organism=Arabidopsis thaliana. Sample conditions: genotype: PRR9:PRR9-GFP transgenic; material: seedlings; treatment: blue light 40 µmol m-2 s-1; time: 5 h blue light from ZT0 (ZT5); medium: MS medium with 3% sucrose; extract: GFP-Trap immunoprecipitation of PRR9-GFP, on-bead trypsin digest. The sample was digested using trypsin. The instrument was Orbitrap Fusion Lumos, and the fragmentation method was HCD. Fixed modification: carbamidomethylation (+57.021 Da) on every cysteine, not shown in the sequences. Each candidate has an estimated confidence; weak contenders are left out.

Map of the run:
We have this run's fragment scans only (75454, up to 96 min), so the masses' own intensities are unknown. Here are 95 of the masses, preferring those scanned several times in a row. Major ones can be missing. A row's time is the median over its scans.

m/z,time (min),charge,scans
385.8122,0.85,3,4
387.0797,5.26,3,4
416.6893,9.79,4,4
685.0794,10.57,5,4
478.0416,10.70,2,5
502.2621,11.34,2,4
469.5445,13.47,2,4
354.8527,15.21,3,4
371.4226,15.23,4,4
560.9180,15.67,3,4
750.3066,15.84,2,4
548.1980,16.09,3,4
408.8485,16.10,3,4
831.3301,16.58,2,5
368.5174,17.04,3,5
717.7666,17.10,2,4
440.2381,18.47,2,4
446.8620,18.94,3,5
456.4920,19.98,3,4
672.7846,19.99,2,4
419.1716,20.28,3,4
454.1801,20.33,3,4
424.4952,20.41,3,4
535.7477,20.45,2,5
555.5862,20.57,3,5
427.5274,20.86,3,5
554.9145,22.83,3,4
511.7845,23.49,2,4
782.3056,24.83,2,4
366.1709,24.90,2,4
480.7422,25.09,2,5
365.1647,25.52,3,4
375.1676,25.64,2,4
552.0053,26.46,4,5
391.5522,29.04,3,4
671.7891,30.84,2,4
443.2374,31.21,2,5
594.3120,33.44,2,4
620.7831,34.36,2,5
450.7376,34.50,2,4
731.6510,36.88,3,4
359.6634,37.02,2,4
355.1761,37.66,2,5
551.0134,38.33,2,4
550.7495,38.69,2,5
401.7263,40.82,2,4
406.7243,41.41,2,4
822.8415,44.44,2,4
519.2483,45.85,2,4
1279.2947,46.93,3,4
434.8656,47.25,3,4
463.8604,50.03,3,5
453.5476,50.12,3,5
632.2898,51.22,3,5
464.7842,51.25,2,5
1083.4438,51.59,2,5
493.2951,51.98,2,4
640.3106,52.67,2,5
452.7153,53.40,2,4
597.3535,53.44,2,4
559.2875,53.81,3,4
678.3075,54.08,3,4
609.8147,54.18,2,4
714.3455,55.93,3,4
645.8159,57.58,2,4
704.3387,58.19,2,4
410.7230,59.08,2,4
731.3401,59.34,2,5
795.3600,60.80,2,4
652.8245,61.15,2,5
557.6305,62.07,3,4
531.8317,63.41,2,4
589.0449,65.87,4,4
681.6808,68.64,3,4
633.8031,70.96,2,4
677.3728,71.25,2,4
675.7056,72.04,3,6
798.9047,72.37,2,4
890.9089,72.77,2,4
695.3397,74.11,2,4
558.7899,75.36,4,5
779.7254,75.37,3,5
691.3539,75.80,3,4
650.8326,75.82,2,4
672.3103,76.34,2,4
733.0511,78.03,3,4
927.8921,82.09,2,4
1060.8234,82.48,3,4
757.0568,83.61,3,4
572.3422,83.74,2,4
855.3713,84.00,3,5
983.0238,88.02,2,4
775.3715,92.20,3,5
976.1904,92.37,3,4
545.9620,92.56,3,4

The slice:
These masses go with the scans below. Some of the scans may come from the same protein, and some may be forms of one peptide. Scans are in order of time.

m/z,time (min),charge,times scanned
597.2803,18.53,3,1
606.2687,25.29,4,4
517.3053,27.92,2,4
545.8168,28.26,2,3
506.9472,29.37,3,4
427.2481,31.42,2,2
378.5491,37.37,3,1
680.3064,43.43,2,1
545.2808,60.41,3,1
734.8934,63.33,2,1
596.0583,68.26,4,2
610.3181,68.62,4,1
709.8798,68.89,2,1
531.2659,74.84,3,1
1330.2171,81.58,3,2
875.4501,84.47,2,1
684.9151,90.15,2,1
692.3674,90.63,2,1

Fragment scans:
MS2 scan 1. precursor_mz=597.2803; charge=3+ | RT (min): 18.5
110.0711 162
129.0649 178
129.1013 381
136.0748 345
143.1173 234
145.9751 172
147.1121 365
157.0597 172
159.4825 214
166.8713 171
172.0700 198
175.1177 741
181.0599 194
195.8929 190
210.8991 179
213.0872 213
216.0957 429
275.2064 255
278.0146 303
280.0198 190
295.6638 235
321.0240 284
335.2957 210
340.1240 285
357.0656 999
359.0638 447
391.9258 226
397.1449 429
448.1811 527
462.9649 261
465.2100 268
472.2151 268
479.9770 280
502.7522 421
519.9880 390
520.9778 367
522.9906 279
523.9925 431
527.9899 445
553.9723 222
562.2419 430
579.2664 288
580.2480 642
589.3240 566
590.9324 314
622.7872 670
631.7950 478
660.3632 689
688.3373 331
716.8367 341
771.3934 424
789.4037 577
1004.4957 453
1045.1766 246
Peak annotations: {"y1 +K": 147.11, "y2 +K": 275.21, "y5 +GQE": 589.32, "y6 +A": 660.36, "y7 +E": 789.40, "y9 +SQ": 1004.50, "y9^2+": 502.75, "y11^2+ +EE": 631.80, "y12^2+ +L": 688.34, "y13^2+ +G": 716.84, "y1-18": 129.10, "y7-18": 771.39, "y11-18^2+": 622.79, "b3-18": 340.12, "b4-18": 397.14, "a2": 216.10}
Leading candidate: ENNGLEESQEAGQEKK, probability 99%
Protein: Expressed protein (At2g25670, Q9SL96)

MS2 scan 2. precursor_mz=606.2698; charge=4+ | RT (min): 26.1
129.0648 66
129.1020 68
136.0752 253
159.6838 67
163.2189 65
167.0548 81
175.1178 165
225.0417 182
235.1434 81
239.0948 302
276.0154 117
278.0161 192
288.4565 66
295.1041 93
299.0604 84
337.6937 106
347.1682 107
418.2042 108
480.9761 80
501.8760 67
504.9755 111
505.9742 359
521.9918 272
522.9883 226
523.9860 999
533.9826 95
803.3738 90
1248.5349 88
Peak annotations: nothing assigned
Leading candidate: no peptide assigned

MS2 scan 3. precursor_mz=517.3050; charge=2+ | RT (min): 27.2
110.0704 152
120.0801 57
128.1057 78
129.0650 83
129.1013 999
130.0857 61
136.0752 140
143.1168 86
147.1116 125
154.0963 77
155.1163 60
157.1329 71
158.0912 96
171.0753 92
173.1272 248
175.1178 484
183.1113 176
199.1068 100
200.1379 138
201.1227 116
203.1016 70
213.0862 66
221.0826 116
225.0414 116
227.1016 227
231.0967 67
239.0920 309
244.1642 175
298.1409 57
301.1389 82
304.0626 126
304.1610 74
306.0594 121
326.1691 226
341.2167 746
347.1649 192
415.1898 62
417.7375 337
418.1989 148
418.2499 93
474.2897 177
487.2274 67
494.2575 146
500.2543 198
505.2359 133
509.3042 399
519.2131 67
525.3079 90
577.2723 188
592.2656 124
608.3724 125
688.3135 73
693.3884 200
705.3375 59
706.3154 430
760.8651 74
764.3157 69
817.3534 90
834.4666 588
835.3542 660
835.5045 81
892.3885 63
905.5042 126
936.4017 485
Peak annotations: {"y1 +K": 147.11, "y2 +P": 244.16, "y3 +P": 341.22, "y5 +PA": 509.30, "y6 +V": 608.37, "y8 +PE": 834.47, "y8^2+": 417.74, "y9 +A": 905.50, "b2 +KA": 200.14, "b7": 693.39, "y1-18": 129.10, "y1-17": 130.09, "b2-17": 183.11, "int PEV": 326.17, "int PEVPA": 494.26}
Leading candidate: KAPEVPAPPK, probability 99%
Protein: Expressed protein (At2g25670, Q9SL96)
Probably mixed in: VTEECLER, charge 2, m/z 518.24; its peaks: y1 175.12, b2 201.12, y2 304.16, y4 577.27, y5 706.32, y6 835.35, y7 936.40

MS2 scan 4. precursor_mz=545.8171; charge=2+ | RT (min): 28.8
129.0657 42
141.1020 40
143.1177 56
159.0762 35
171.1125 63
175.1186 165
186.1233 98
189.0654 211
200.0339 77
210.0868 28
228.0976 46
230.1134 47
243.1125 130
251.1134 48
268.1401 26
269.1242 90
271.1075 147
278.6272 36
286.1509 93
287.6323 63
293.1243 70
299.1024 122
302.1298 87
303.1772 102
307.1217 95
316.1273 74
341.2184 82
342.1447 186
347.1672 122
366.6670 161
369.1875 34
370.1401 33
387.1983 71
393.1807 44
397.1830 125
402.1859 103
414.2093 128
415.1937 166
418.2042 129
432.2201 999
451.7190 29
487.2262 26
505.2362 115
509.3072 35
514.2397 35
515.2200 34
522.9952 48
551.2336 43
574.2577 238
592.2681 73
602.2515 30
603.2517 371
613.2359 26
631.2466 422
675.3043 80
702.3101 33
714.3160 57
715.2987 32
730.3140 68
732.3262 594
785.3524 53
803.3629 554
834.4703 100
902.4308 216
Peak annotations: nothing assigned
Leading candidate: unassigned

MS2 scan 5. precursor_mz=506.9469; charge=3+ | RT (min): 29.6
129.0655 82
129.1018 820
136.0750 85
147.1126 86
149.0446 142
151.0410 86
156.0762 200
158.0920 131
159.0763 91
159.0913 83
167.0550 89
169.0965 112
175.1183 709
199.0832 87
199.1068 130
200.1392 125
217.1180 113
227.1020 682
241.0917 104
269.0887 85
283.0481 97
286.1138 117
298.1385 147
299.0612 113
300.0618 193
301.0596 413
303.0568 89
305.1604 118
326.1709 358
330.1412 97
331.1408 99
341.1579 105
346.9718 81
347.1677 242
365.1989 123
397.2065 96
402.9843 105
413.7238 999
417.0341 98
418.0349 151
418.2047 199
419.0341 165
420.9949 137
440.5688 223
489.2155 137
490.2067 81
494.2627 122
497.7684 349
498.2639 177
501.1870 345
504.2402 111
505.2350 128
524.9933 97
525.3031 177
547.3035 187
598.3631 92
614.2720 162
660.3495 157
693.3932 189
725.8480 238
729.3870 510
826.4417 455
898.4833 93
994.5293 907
Relative to scan 3, the neutral mass is about 485.22 Da heavier. Shared peaks include that scan's b2 and b7. Moved by the same mass, divided by the ion's charge: that scan's y2 to 729.39 (y6 here), y3 to 826.44 (y7 here), y5 to 994.53 (y9 here), y8^2+ to 660.35 (y12^2+ here).
Peak annotations: {"y1 +R": 175.12, "y4 +EAE": 504.24, "y6 +PK": 729.39, "y6^2+": 365.20, "y7 +P": 826.44, "y7^2+": 413.72, "y9 +PA": 994.53, "y9^2+": 497.77, "y10^2+ +V": 547.30, "y12^2+ +PE": 660.35, "y12^3+": 440.57, "b2 +KA": 200.14, "b5 +PEV": 525.30, "b7 +PA": 693.39, "y1-17": 158.09, "int APE": 298.14, "int PEV": 326.17, "int APEV": 397.21, "int PEVPA": 494.26}
Leading candidate: KAPEVPAPPKEAER, probability 99%
Protein: Expressed protein (At2g25670, Q9SL96)

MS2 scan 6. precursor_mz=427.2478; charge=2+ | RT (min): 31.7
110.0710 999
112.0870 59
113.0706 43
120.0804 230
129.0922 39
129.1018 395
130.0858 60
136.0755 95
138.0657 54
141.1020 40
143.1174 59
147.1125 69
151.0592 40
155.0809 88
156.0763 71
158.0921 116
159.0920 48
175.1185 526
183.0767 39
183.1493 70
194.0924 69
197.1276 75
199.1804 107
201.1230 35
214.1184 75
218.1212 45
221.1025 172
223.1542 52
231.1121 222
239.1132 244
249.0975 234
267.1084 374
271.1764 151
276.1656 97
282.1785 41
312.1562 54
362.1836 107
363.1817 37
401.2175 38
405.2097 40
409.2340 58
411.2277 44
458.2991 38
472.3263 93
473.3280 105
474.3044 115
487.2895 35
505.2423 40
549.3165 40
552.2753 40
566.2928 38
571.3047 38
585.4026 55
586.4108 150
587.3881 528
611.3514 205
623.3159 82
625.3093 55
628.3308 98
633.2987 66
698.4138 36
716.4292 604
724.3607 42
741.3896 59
Peak annotations: {"y1 +R": 175.12, "y4 +SVL": 474.30, "y5 +L": 587.39, "y6 +E": 716.43, "b2 +HE": 267.11, "b5 +LSV": 566.29, "y1-17": 158.09, "y2-17": 271.18, "y6-18": 698.41, "b2-18": 249.10, "b3-18": 362.18, "a2": 239.11, "int LS": 201.12, "imm(H)": 110.07, "imm(R-17)": 112.09}
Leading candidate: HELSVLR, probability 99%
Protein: Polyadenylate-binding protein-interacting protein 7 (CID7, O64843)

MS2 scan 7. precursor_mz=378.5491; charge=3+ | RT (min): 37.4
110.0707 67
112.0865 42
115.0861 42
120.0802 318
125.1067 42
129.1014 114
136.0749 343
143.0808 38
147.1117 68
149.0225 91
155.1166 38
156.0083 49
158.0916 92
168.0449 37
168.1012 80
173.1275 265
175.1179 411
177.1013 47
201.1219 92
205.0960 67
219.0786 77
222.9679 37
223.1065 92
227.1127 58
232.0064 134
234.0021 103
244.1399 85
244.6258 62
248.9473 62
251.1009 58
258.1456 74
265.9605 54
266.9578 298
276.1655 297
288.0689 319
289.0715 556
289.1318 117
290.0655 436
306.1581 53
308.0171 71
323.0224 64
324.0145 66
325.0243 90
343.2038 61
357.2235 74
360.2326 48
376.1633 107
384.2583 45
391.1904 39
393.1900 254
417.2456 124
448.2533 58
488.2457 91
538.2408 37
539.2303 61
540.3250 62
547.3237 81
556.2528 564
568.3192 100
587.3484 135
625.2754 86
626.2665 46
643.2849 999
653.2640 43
Peak annotations: {"y1 +R": 175.12, "y2 +T": 276.17, "y3 +D": 391.19, "y4 +P": 488.25, "y4^2+": 244.63, "b4": 384.26, "b5 +Y": 547.32, "y1-17": 158.09, "imm(R-17)": 112.09, "imm(Y)": 136.07}
Leading candidate: KGVVYVPDTR, probability 99%
Protein: Pentatricopeptide repeat-containing protein At2g15690, mitochondrial (PCMP-H66, Q9ZQE5)

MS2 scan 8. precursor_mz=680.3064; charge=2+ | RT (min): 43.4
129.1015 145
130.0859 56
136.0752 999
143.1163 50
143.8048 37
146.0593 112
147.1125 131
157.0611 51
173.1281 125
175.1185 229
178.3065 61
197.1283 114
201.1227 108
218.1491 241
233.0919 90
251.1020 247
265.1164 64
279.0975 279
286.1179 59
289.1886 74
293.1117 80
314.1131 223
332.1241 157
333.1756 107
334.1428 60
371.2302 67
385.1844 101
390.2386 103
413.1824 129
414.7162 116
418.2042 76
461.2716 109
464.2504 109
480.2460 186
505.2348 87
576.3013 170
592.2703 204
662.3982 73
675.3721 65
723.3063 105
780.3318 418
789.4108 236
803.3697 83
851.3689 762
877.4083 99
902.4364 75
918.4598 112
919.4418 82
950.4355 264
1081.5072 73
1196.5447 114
Peak annotations: {"y1 +K": 147.11, "y2 +A": 218.15, "y3 +A": 289.19, "y4 +T": 390.24, "y5 +A": 461.27, "y6 +D": 576.30, "y7 +V": 675.37, "y8 +N": 789.41, "y9 +E": 918.46, "y10 +Y": 1081.51, "y11 +D": 1196.54, "b2 +YD": 279.10, "y1-18": 129.10, "y1-17": 130.09, "y2-17": 201.12, "a2": 251.10, "imm(Y)": 136.08}
Leading candidate: YDYENVDATAAK, probability 99%
Protein: Probable phosphoglucomutase, cytoplasmic 2 (At1g70730, Q9SGC1)

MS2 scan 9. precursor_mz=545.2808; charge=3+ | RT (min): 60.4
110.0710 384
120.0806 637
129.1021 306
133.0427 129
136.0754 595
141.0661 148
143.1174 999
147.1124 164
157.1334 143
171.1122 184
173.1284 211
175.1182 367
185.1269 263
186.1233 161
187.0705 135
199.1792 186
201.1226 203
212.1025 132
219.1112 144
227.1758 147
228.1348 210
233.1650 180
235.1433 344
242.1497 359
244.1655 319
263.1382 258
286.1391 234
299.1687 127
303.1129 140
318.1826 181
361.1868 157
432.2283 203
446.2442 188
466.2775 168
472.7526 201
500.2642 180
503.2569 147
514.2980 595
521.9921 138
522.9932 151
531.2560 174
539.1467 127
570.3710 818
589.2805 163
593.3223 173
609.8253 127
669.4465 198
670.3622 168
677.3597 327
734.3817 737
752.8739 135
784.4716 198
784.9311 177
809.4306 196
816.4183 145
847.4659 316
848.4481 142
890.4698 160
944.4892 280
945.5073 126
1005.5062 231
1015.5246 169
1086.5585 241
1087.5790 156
Peak annotations: {"y1 +R": 175.12, "y5": 570.37, "y6 +V": 669.45, "y7 +D": 784.47, "y8 +C": 944.49, "y8^2+": 472.75, "y9 +A": 1015.52, "y10 +A": 1086.56, "y11^2+ +V": 593.32, "b2 +AD": 187.07, "b3 +V": 286.14, "int VAA": 242.15, "int AAC": 303.11, "imm(C(cam))": 133.04, "imm(Y)": 136.08}
Leading candidate: ADVYVAACDVPGIKR, probability 90%
Protein: Zeta-carotene desaturase, chloroplastic/chromoplastic (ZDS1, Q38893)

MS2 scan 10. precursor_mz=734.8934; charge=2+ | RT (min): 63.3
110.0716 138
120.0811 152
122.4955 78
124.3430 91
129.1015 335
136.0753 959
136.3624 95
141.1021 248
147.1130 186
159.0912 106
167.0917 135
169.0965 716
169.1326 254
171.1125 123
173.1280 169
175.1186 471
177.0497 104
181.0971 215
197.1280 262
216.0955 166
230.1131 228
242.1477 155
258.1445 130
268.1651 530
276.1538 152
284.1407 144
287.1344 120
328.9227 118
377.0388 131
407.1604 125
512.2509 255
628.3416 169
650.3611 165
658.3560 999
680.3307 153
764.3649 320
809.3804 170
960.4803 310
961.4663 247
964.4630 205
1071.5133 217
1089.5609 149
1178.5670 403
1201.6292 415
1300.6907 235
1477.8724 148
Peak annotations: {"y1 +K": 147.11, "y2 +E": 276.15, "y5 +PWV": 658.36, "y8 +SSQ": 960.48, "y10 +LQ": 1201.63, "y11 +V": 1300.69, "b2 +AP": 169.10, "b3 +V": 268.17, "y1-18": 129.10, "y2-18": 258.14, "y9-17": 1071.51, "a2": 141.10, "int PWVE": 512.25, "imm(W)": 159.09}
Leading candidate: APVLQSSQPWVEK, probability 99%
Protein: Replication factor C subunit 4 (RFC4, Q93ZX1)

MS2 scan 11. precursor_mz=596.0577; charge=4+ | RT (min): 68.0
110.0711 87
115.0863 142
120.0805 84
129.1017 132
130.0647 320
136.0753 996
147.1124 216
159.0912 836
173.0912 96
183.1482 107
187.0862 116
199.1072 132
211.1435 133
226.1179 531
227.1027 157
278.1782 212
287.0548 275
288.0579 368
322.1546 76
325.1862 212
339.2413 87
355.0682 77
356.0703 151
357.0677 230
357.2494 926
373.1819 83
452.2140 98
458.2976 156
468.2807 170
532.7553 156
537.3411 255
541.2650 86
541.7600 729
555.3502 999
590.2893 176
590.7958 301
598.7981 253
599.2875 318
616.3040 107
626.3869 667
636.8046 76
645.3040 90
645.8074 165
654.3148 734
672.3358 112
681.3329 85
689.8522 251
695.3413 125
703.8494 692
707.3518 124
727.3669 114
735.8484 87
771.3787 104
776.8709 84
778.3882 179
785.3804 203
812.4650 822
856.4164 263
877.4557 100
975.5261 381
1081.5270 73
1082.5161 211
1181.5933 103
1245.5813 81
Peak annotations: {"y1 +K": 147.11, "y3 +PL": 357.25, "y4 +T": 458.30, "y5 +P": 555.35, "y5^2+": 278.18, "y6 +A": 626.39, "y7 +W": 812.47, "y8 +Y": 975.53, "b3 +SRE": 373.18, "b6 +PEK": 727.37, "b7 +E": 856.42, "b9 +PE": 1082.52, "b9^2+": 541.76, "b10^2+ +P": 590.29, "b11^2+ +Q": 654.31, "b12^2+ +V": 703.85, "b13^2+ +Y": 785.38, "y1-18": 129.10, "y3-18": 339.24, "y5-18": 537.34, "b9-18^2+": 532.76, "b11-18^2+": 645.30, "b11-17^2+": 645.81, "b12-17^2+": 695.34, "b13-17^2+": 776.87, "int PL-28": 183.15, "int PT": 199.11, "int PL": 211.14, "int PQ": 226.12, "int EP": 227.10, "int PQV": 325.19, "int PEPQ": 452.21, "imm(Y)": 136.08, "imm(W)": 159.09}
Leading candidate: SREPEKEPEPQVYWAPTPLK, probability 99%
Protein: Expressed protein (At2g25670, Q9SL96)

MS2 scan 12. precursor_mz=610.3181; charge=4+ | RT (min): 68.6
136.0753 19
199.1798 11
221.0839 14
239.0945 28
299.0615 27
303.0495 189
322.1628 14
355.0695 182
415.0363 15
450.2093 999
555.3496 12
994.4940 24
Peak annotations: nothing assigned
Leading candidate: not identified

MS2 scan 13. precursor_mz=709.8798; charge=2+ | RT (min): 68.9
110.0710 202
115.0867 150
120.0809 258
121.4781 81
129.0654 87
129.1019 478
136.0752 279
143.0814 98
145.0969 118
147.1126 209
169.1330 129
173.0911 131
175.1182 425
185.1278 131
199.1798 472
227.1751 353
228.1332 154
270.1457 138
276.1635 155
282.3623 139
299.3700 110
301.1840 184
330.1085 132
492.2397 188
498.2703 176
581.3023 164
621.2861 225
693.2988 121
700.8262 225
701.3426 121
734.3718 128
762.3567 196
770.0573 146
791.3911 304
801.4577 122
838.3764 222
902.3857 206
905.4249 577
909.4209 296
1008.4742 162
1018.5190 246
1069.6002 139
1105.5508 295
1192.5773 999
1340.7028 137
Peak annotations: {"y1 +R": 175.12, "y2 +T": 276.16, "y4 +SE": 492.24, "y5 +E": 621.29, "y6 +L": 734.37, "y7 +G": 791.39, "y8 +N": 905.42, "y9 +L": 1018.52, "y10 +S": 1105.55, "y11 +S": 1192.58, "b2 +IL": 227.18, "a2": 199.18, "int LN": 228.13}
Leading candidate: ILSSLNGLESETR, probability 99%
Protein: Vacuolar protein sorting-associated protein, putative (DUF1162) (SHBY, A0A1P8BEE1)

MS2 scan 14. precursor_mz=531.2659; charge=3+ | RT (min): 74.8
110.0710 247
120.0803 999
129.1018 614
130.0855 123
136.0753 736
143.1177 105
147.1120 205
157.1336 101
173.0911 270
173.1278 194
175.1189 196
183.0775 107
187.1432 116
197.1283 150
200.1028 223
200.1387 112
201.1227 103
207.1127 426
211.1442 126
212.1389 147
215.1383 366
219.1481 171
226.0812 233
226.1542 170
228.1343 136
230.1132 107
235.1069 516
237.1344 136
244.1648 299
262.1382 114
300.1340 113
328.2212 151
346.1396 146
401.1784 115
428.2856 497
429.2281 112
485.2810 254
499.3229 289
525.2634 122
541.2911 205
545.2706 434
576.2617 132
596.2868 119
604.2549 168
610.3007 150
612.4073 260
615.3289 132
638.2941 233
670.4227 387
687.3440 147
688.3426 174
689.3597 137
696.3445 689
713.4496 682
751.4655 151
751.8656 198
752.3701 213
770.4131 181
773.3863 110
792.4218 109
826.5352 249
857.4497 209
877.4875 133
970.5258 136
Peak annotations: {"y1 +K": 147.11, "y2 +D": 262.14, "y4 +PW": 545.27, "y6 +PK": 770.41, "y7 +S": 857.45, "y7^2+": 429.23, "y8 +L": 970.53, "y1-18": 129.10, "y1-17": 130.09, "y9-17^2+": 541.29, "b3-17": 346.14, "b5-18": 604.25, "parent-18^3+": 525.26, "imm(F)": 120.08}
Leading candidate: QSFMQLSPKPWDK, probability 90%
Protein: Polyadenylate-binding protein-interacting protein 7 (CID7, O64843)

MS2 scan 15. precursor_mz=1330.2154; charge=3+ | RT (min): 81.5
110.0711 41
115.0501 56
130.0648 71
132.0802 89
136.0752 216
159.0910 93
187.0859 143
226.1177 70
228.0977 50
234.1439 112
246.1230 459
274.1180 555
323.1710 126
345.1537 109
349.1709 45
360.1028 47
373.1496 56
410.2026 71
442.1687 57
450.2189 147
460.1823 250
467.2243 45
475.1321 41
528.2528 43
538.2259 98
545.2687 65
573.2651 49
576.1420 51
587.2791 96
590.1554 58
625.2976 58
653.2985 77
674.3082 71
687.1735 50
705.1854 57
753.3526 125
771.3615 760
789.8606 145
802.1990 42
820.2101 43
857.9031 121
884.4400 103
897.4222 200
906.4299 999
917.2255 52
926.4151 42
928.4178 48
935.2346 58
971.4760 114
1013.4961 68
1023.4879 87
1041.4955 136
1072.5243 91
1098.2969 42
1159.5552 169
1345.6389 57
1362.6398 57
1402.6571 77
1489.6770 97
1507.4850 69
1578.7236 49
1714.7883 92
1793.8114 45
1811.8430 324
Peak annotations: {"y2 +SK": 234.14, "y3 +D": 349.17, "y4 +T": 450.22, "y5 +H": 587.28, "y6 +S": 674.31, "y7 +P": 771.36, "y8 +L": 884.44, "y9 +S": 971.48, "y10 +T": 1072.52, "y11 +S": 1159.56, "y12 +W": 1345.64, "y13 +G": 1402.66, "y14 +S": 1489.68, "y16 +PQ": 1714.79, "y16^2+": 857.90, "y17 +P": 1811.84, "y17^2+": 906.43, "b2 +SW": 274.12, "b3 +A": 345.15, "b4 +D": 460.18, "b5 +I": 573.27, "b13": 1507.49, "y7-18": 753.35, "y10-17^2+": 528.25, "y17-18^2+": 897.42, "b4-18": 442.17, "a2": 246.12, "a5": 545.27, "int PQ": 226.12, "int PPQ": 323.17, "int DDE": 360.10, "int WAD": 373.15, "int PPQS": 410.20, "int PPQSG": 467.22, "int DDED": 475.13, "int PSHTD": 538.23, "int PPQSGW": 653.30, "imm(H)": 110.07, "imm(Y)": 136.08, "imm(W)": 159.09}
Leading candidate: SWADIDDEDDDDDYYATTAPPQSGWSTSLPSHTDSK, probability 99%
Protein: Expressed protein (At2g25670, Q9SL96)

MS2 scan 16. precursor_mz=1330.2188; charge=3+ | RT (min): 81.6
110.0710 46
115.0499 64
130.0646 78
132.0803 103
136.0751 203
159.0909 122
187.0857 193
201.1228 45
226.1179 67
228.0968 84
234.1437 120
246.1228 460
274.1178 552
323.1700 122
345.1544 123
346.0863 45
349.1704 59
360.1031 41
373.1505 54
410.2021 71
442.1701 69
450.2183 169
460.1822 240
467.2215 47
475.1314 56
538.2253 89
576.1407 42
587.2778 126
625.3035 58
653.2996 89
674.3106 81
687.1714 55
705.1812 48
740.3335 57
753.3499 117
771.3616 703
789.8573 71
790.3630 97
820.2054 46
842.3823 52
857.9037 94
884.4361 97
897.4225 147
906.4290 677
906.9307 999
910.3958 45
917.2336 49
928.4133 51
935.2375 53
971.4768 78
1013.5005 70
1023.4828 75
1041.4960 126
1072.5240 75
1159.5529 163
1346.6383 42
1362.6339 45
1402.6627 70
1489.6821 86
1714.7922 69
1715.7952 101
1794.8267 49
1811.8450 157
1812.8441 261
The same precursor as scan 15 and at about the same time. The peaks in common include scan 15's y10, y11, y13, y14, y16, y16^2+, y17 and y17^2+.
Peak annotations: {"y2 +SK": 234.14, "y3 +D": 349.17, "y4 +T": 450.22, "y5 +H": 587.28, "y6 +S": 674.31, "y7 +P": 771.36, "y8 +L": 884.44, "y9 +S": 971.48, "y10 +T": 1072.52, "y11 +S": 1159.55, "y13 +GW": 1402.66, "y14 +S": 1489.68, "y16 +PQ": 1714.79, "y16^2+": 857.90, "y17 +P": 1811.85, "y17^2+": 906.43, "b2 +SW": 274.12, "b3 +A": 345.15, "b4 +D": 460.18, "y7-18": 753.35, "y17-17": 1794.83, "y17-18^2+": 897.42, "b4-18": 442.17, "a2": 246.12, "int SL": 201.12, "int PQ": 226.12, "int PPQ": 323.17, "int DDD": 346.09, "int DDE": 360.10, "int WAD": 373.15, "int PPQS": 410.20, "int PPQSG": 467.22, "int DDED": 475.13, "int PSHTD": 538.23, "int PPQSGW": 653.30, "imm(H)": 110.07, "imm(Y)": 136.08, "imm(W)": 159.09, "y17^2+ M+1": 906.93, "y16 M+1": 1715.80, "y17 M+1": 1812.84}
Leading candidate: SWADIDDEDDDDDYYATTAPPQSGWSTSLPSHTDSK, probability 90%
Protein: Expressed protein (At2g25670, Q9SL96)

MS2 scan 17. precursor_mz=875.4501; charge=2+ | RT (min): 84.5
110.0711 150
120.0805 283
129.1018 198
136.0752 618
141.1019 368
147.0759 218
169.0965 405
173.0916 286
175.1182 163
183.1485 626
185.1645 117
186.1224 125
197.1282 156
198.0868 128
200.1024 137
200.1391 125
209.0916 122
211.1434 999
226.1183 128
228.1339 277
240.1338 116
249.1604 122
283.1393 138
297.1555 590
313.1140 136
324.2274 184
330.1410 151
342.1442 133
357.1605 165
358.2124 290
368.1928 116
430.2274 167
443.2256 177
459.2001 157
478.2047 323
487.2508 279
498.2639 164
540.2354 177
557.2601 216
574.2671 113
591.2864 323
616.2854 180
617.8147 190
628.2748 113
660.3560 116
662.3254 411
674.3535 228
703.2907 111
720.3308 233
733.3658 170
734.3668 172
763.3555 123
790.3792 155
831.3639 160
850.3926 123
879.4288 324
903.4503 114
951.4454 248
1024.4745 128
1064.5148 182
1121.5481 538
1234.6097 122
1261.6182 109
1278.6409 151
Peak annotations: {"y4": 430.23, "y5 +G": 487.25, "y6 +E": 616.29, "y7 +F": 763.36, "y8 +S": 850.39, "y9 +T": 951.45, "y10 +I": 1064.51, "y11 +G": 1121.55, "y12 +I": 1234.61, "y12^2+": 617.81, "y1-18": 129.10, "y2-18": 186.12, "b5-18": 498.26, "imm(F)": 120.08}
Leading candidate: VDISTIGITSFEGPEGK, probability 99%
Protein: Probable phosphoglucomutase, cytoplasmic 2 (At1g70730, Q9SGC1)

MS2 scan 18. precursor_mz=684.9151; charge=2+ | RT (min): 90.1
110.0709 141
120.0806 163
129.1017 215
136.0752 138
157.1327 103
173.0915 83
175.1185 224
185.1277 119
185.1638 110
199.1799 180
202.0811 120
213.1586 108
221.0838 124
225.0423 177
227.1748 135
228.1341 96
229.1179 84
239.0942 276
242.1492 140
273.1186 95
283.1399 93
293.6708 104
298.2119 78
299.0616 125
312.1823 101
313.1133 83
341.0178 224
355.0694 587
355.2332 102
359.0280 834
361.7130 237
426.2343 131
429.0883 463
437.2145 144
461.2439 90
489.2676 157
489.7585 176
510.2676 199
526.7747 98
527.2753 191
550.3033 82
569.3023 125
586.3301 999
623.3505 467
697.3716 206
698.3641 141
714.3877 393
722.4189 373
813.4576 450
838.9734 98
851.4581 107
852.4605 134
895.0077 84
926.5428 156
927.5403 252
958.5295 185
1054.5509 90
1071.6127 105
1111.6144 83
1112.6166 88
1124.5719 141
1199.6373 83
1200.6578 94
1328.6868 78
Peak annotations: {"y1 +R": 175.12, "y8": 958.53, "y9 +L": 1071.61, "b2 +AI": 185.13, "b3 +L": 298.21, "a2": 157.13}
Leading candidate: AILLSEIVQQVR, probability 35%
Protein: Vacuolar protein sorting-associated protein, putative (DUF1162) (SHBY, A0A1P8BEE1), if the peptide is right

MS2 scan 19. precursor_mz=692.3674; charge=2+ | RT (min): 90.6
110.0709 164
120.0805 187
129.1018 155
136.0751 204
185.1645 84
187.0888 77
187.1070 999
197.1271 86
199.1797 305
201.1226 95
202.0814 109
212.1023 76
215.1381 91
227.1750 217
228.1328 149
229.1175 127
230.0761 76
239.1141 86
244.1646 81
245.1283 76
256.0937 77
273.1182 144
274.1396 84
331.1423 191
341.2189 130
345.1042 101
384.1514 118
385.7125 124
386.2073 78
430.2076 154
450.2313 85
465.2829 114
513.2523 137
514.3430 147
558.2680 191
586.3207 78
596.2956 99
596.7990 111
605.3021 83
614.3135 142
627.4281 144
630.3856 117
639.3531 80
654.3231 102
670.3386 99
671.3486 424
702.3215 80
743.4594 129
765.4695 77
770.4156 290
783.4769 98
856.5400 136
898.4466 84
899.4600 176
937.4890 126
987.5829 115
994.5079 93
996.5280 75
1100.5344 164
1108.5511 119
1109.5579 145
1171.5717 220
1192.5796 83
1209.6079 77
Peak annotations: nothing assigned
Leading candidate: unidentified

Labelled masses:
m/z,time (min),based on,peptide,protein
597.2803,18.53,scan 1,ENNGLEESQEAGQEKK,Expressed protein (Q9SL96)
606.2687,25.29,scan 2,unknown,-
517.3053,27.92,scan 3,KAPEVPAPPK,Expressed protein (Q9SL96)
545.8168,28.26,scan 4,unknown,-
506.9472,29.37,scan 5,KAPEVPAPPKEAER,Expressed protein (Q9SL96)
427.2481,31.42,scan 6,HELSVLR,CID7
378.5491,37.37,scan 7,KGVVYVPDTR,PCMP-H66
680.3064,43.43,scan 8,YDYENVDATAAK,At1g70730
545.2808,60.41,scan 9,ADVYVAACDVPGIKR,ZDS1
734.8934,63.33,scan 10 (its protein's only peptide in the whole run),APVLQSSQPWVEK,RFC4 (rests on one peptide)
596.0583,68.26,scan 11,SREPEKEPEPQVYWAPTPLK,Expressed protein (Q9SL96)
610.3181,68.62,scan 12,unknown,-
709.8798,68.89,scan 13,ILSSLNGLESETR,SHBY
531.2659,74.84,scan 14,QSFMQLSPKPWDK,CID7
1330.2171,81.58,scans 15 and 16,SWADIDDEDDDDDYYATTAPPQSGWSTSLPSHTDSK,Expressed protein (Q9SL96)
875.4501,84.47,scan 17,VDISTIGITSFEGPEGK,At1g70730
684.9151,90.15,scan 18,AILLSEIVQQVR (only a guess),"SHBY, if the peptide is right"
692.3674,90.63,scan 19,unknown,-

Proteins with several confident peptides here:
- Scans 1, 3, 5, 11, 15 and 16: 5 peptides of Expressed protein (At2g25670, Q9SL96). These scans cover residues 45-64, 67-102, 143-156 and 184-199 of its 318 residues.
- Scans 6 and 14: 2 peptides of Polyadenylate-binding protein-interacting protein 7 (CID7, O64843). These scans cover residues 166-178 and 501-507 of its 567 residues.
- Scans 8 and 17: 2 peptides of Probable phosphoglucomutase, cytoplasmic 2 (At1g70730, Q9SGC1). These scans cover residues 173-189 and 450-461 of its 585 residues.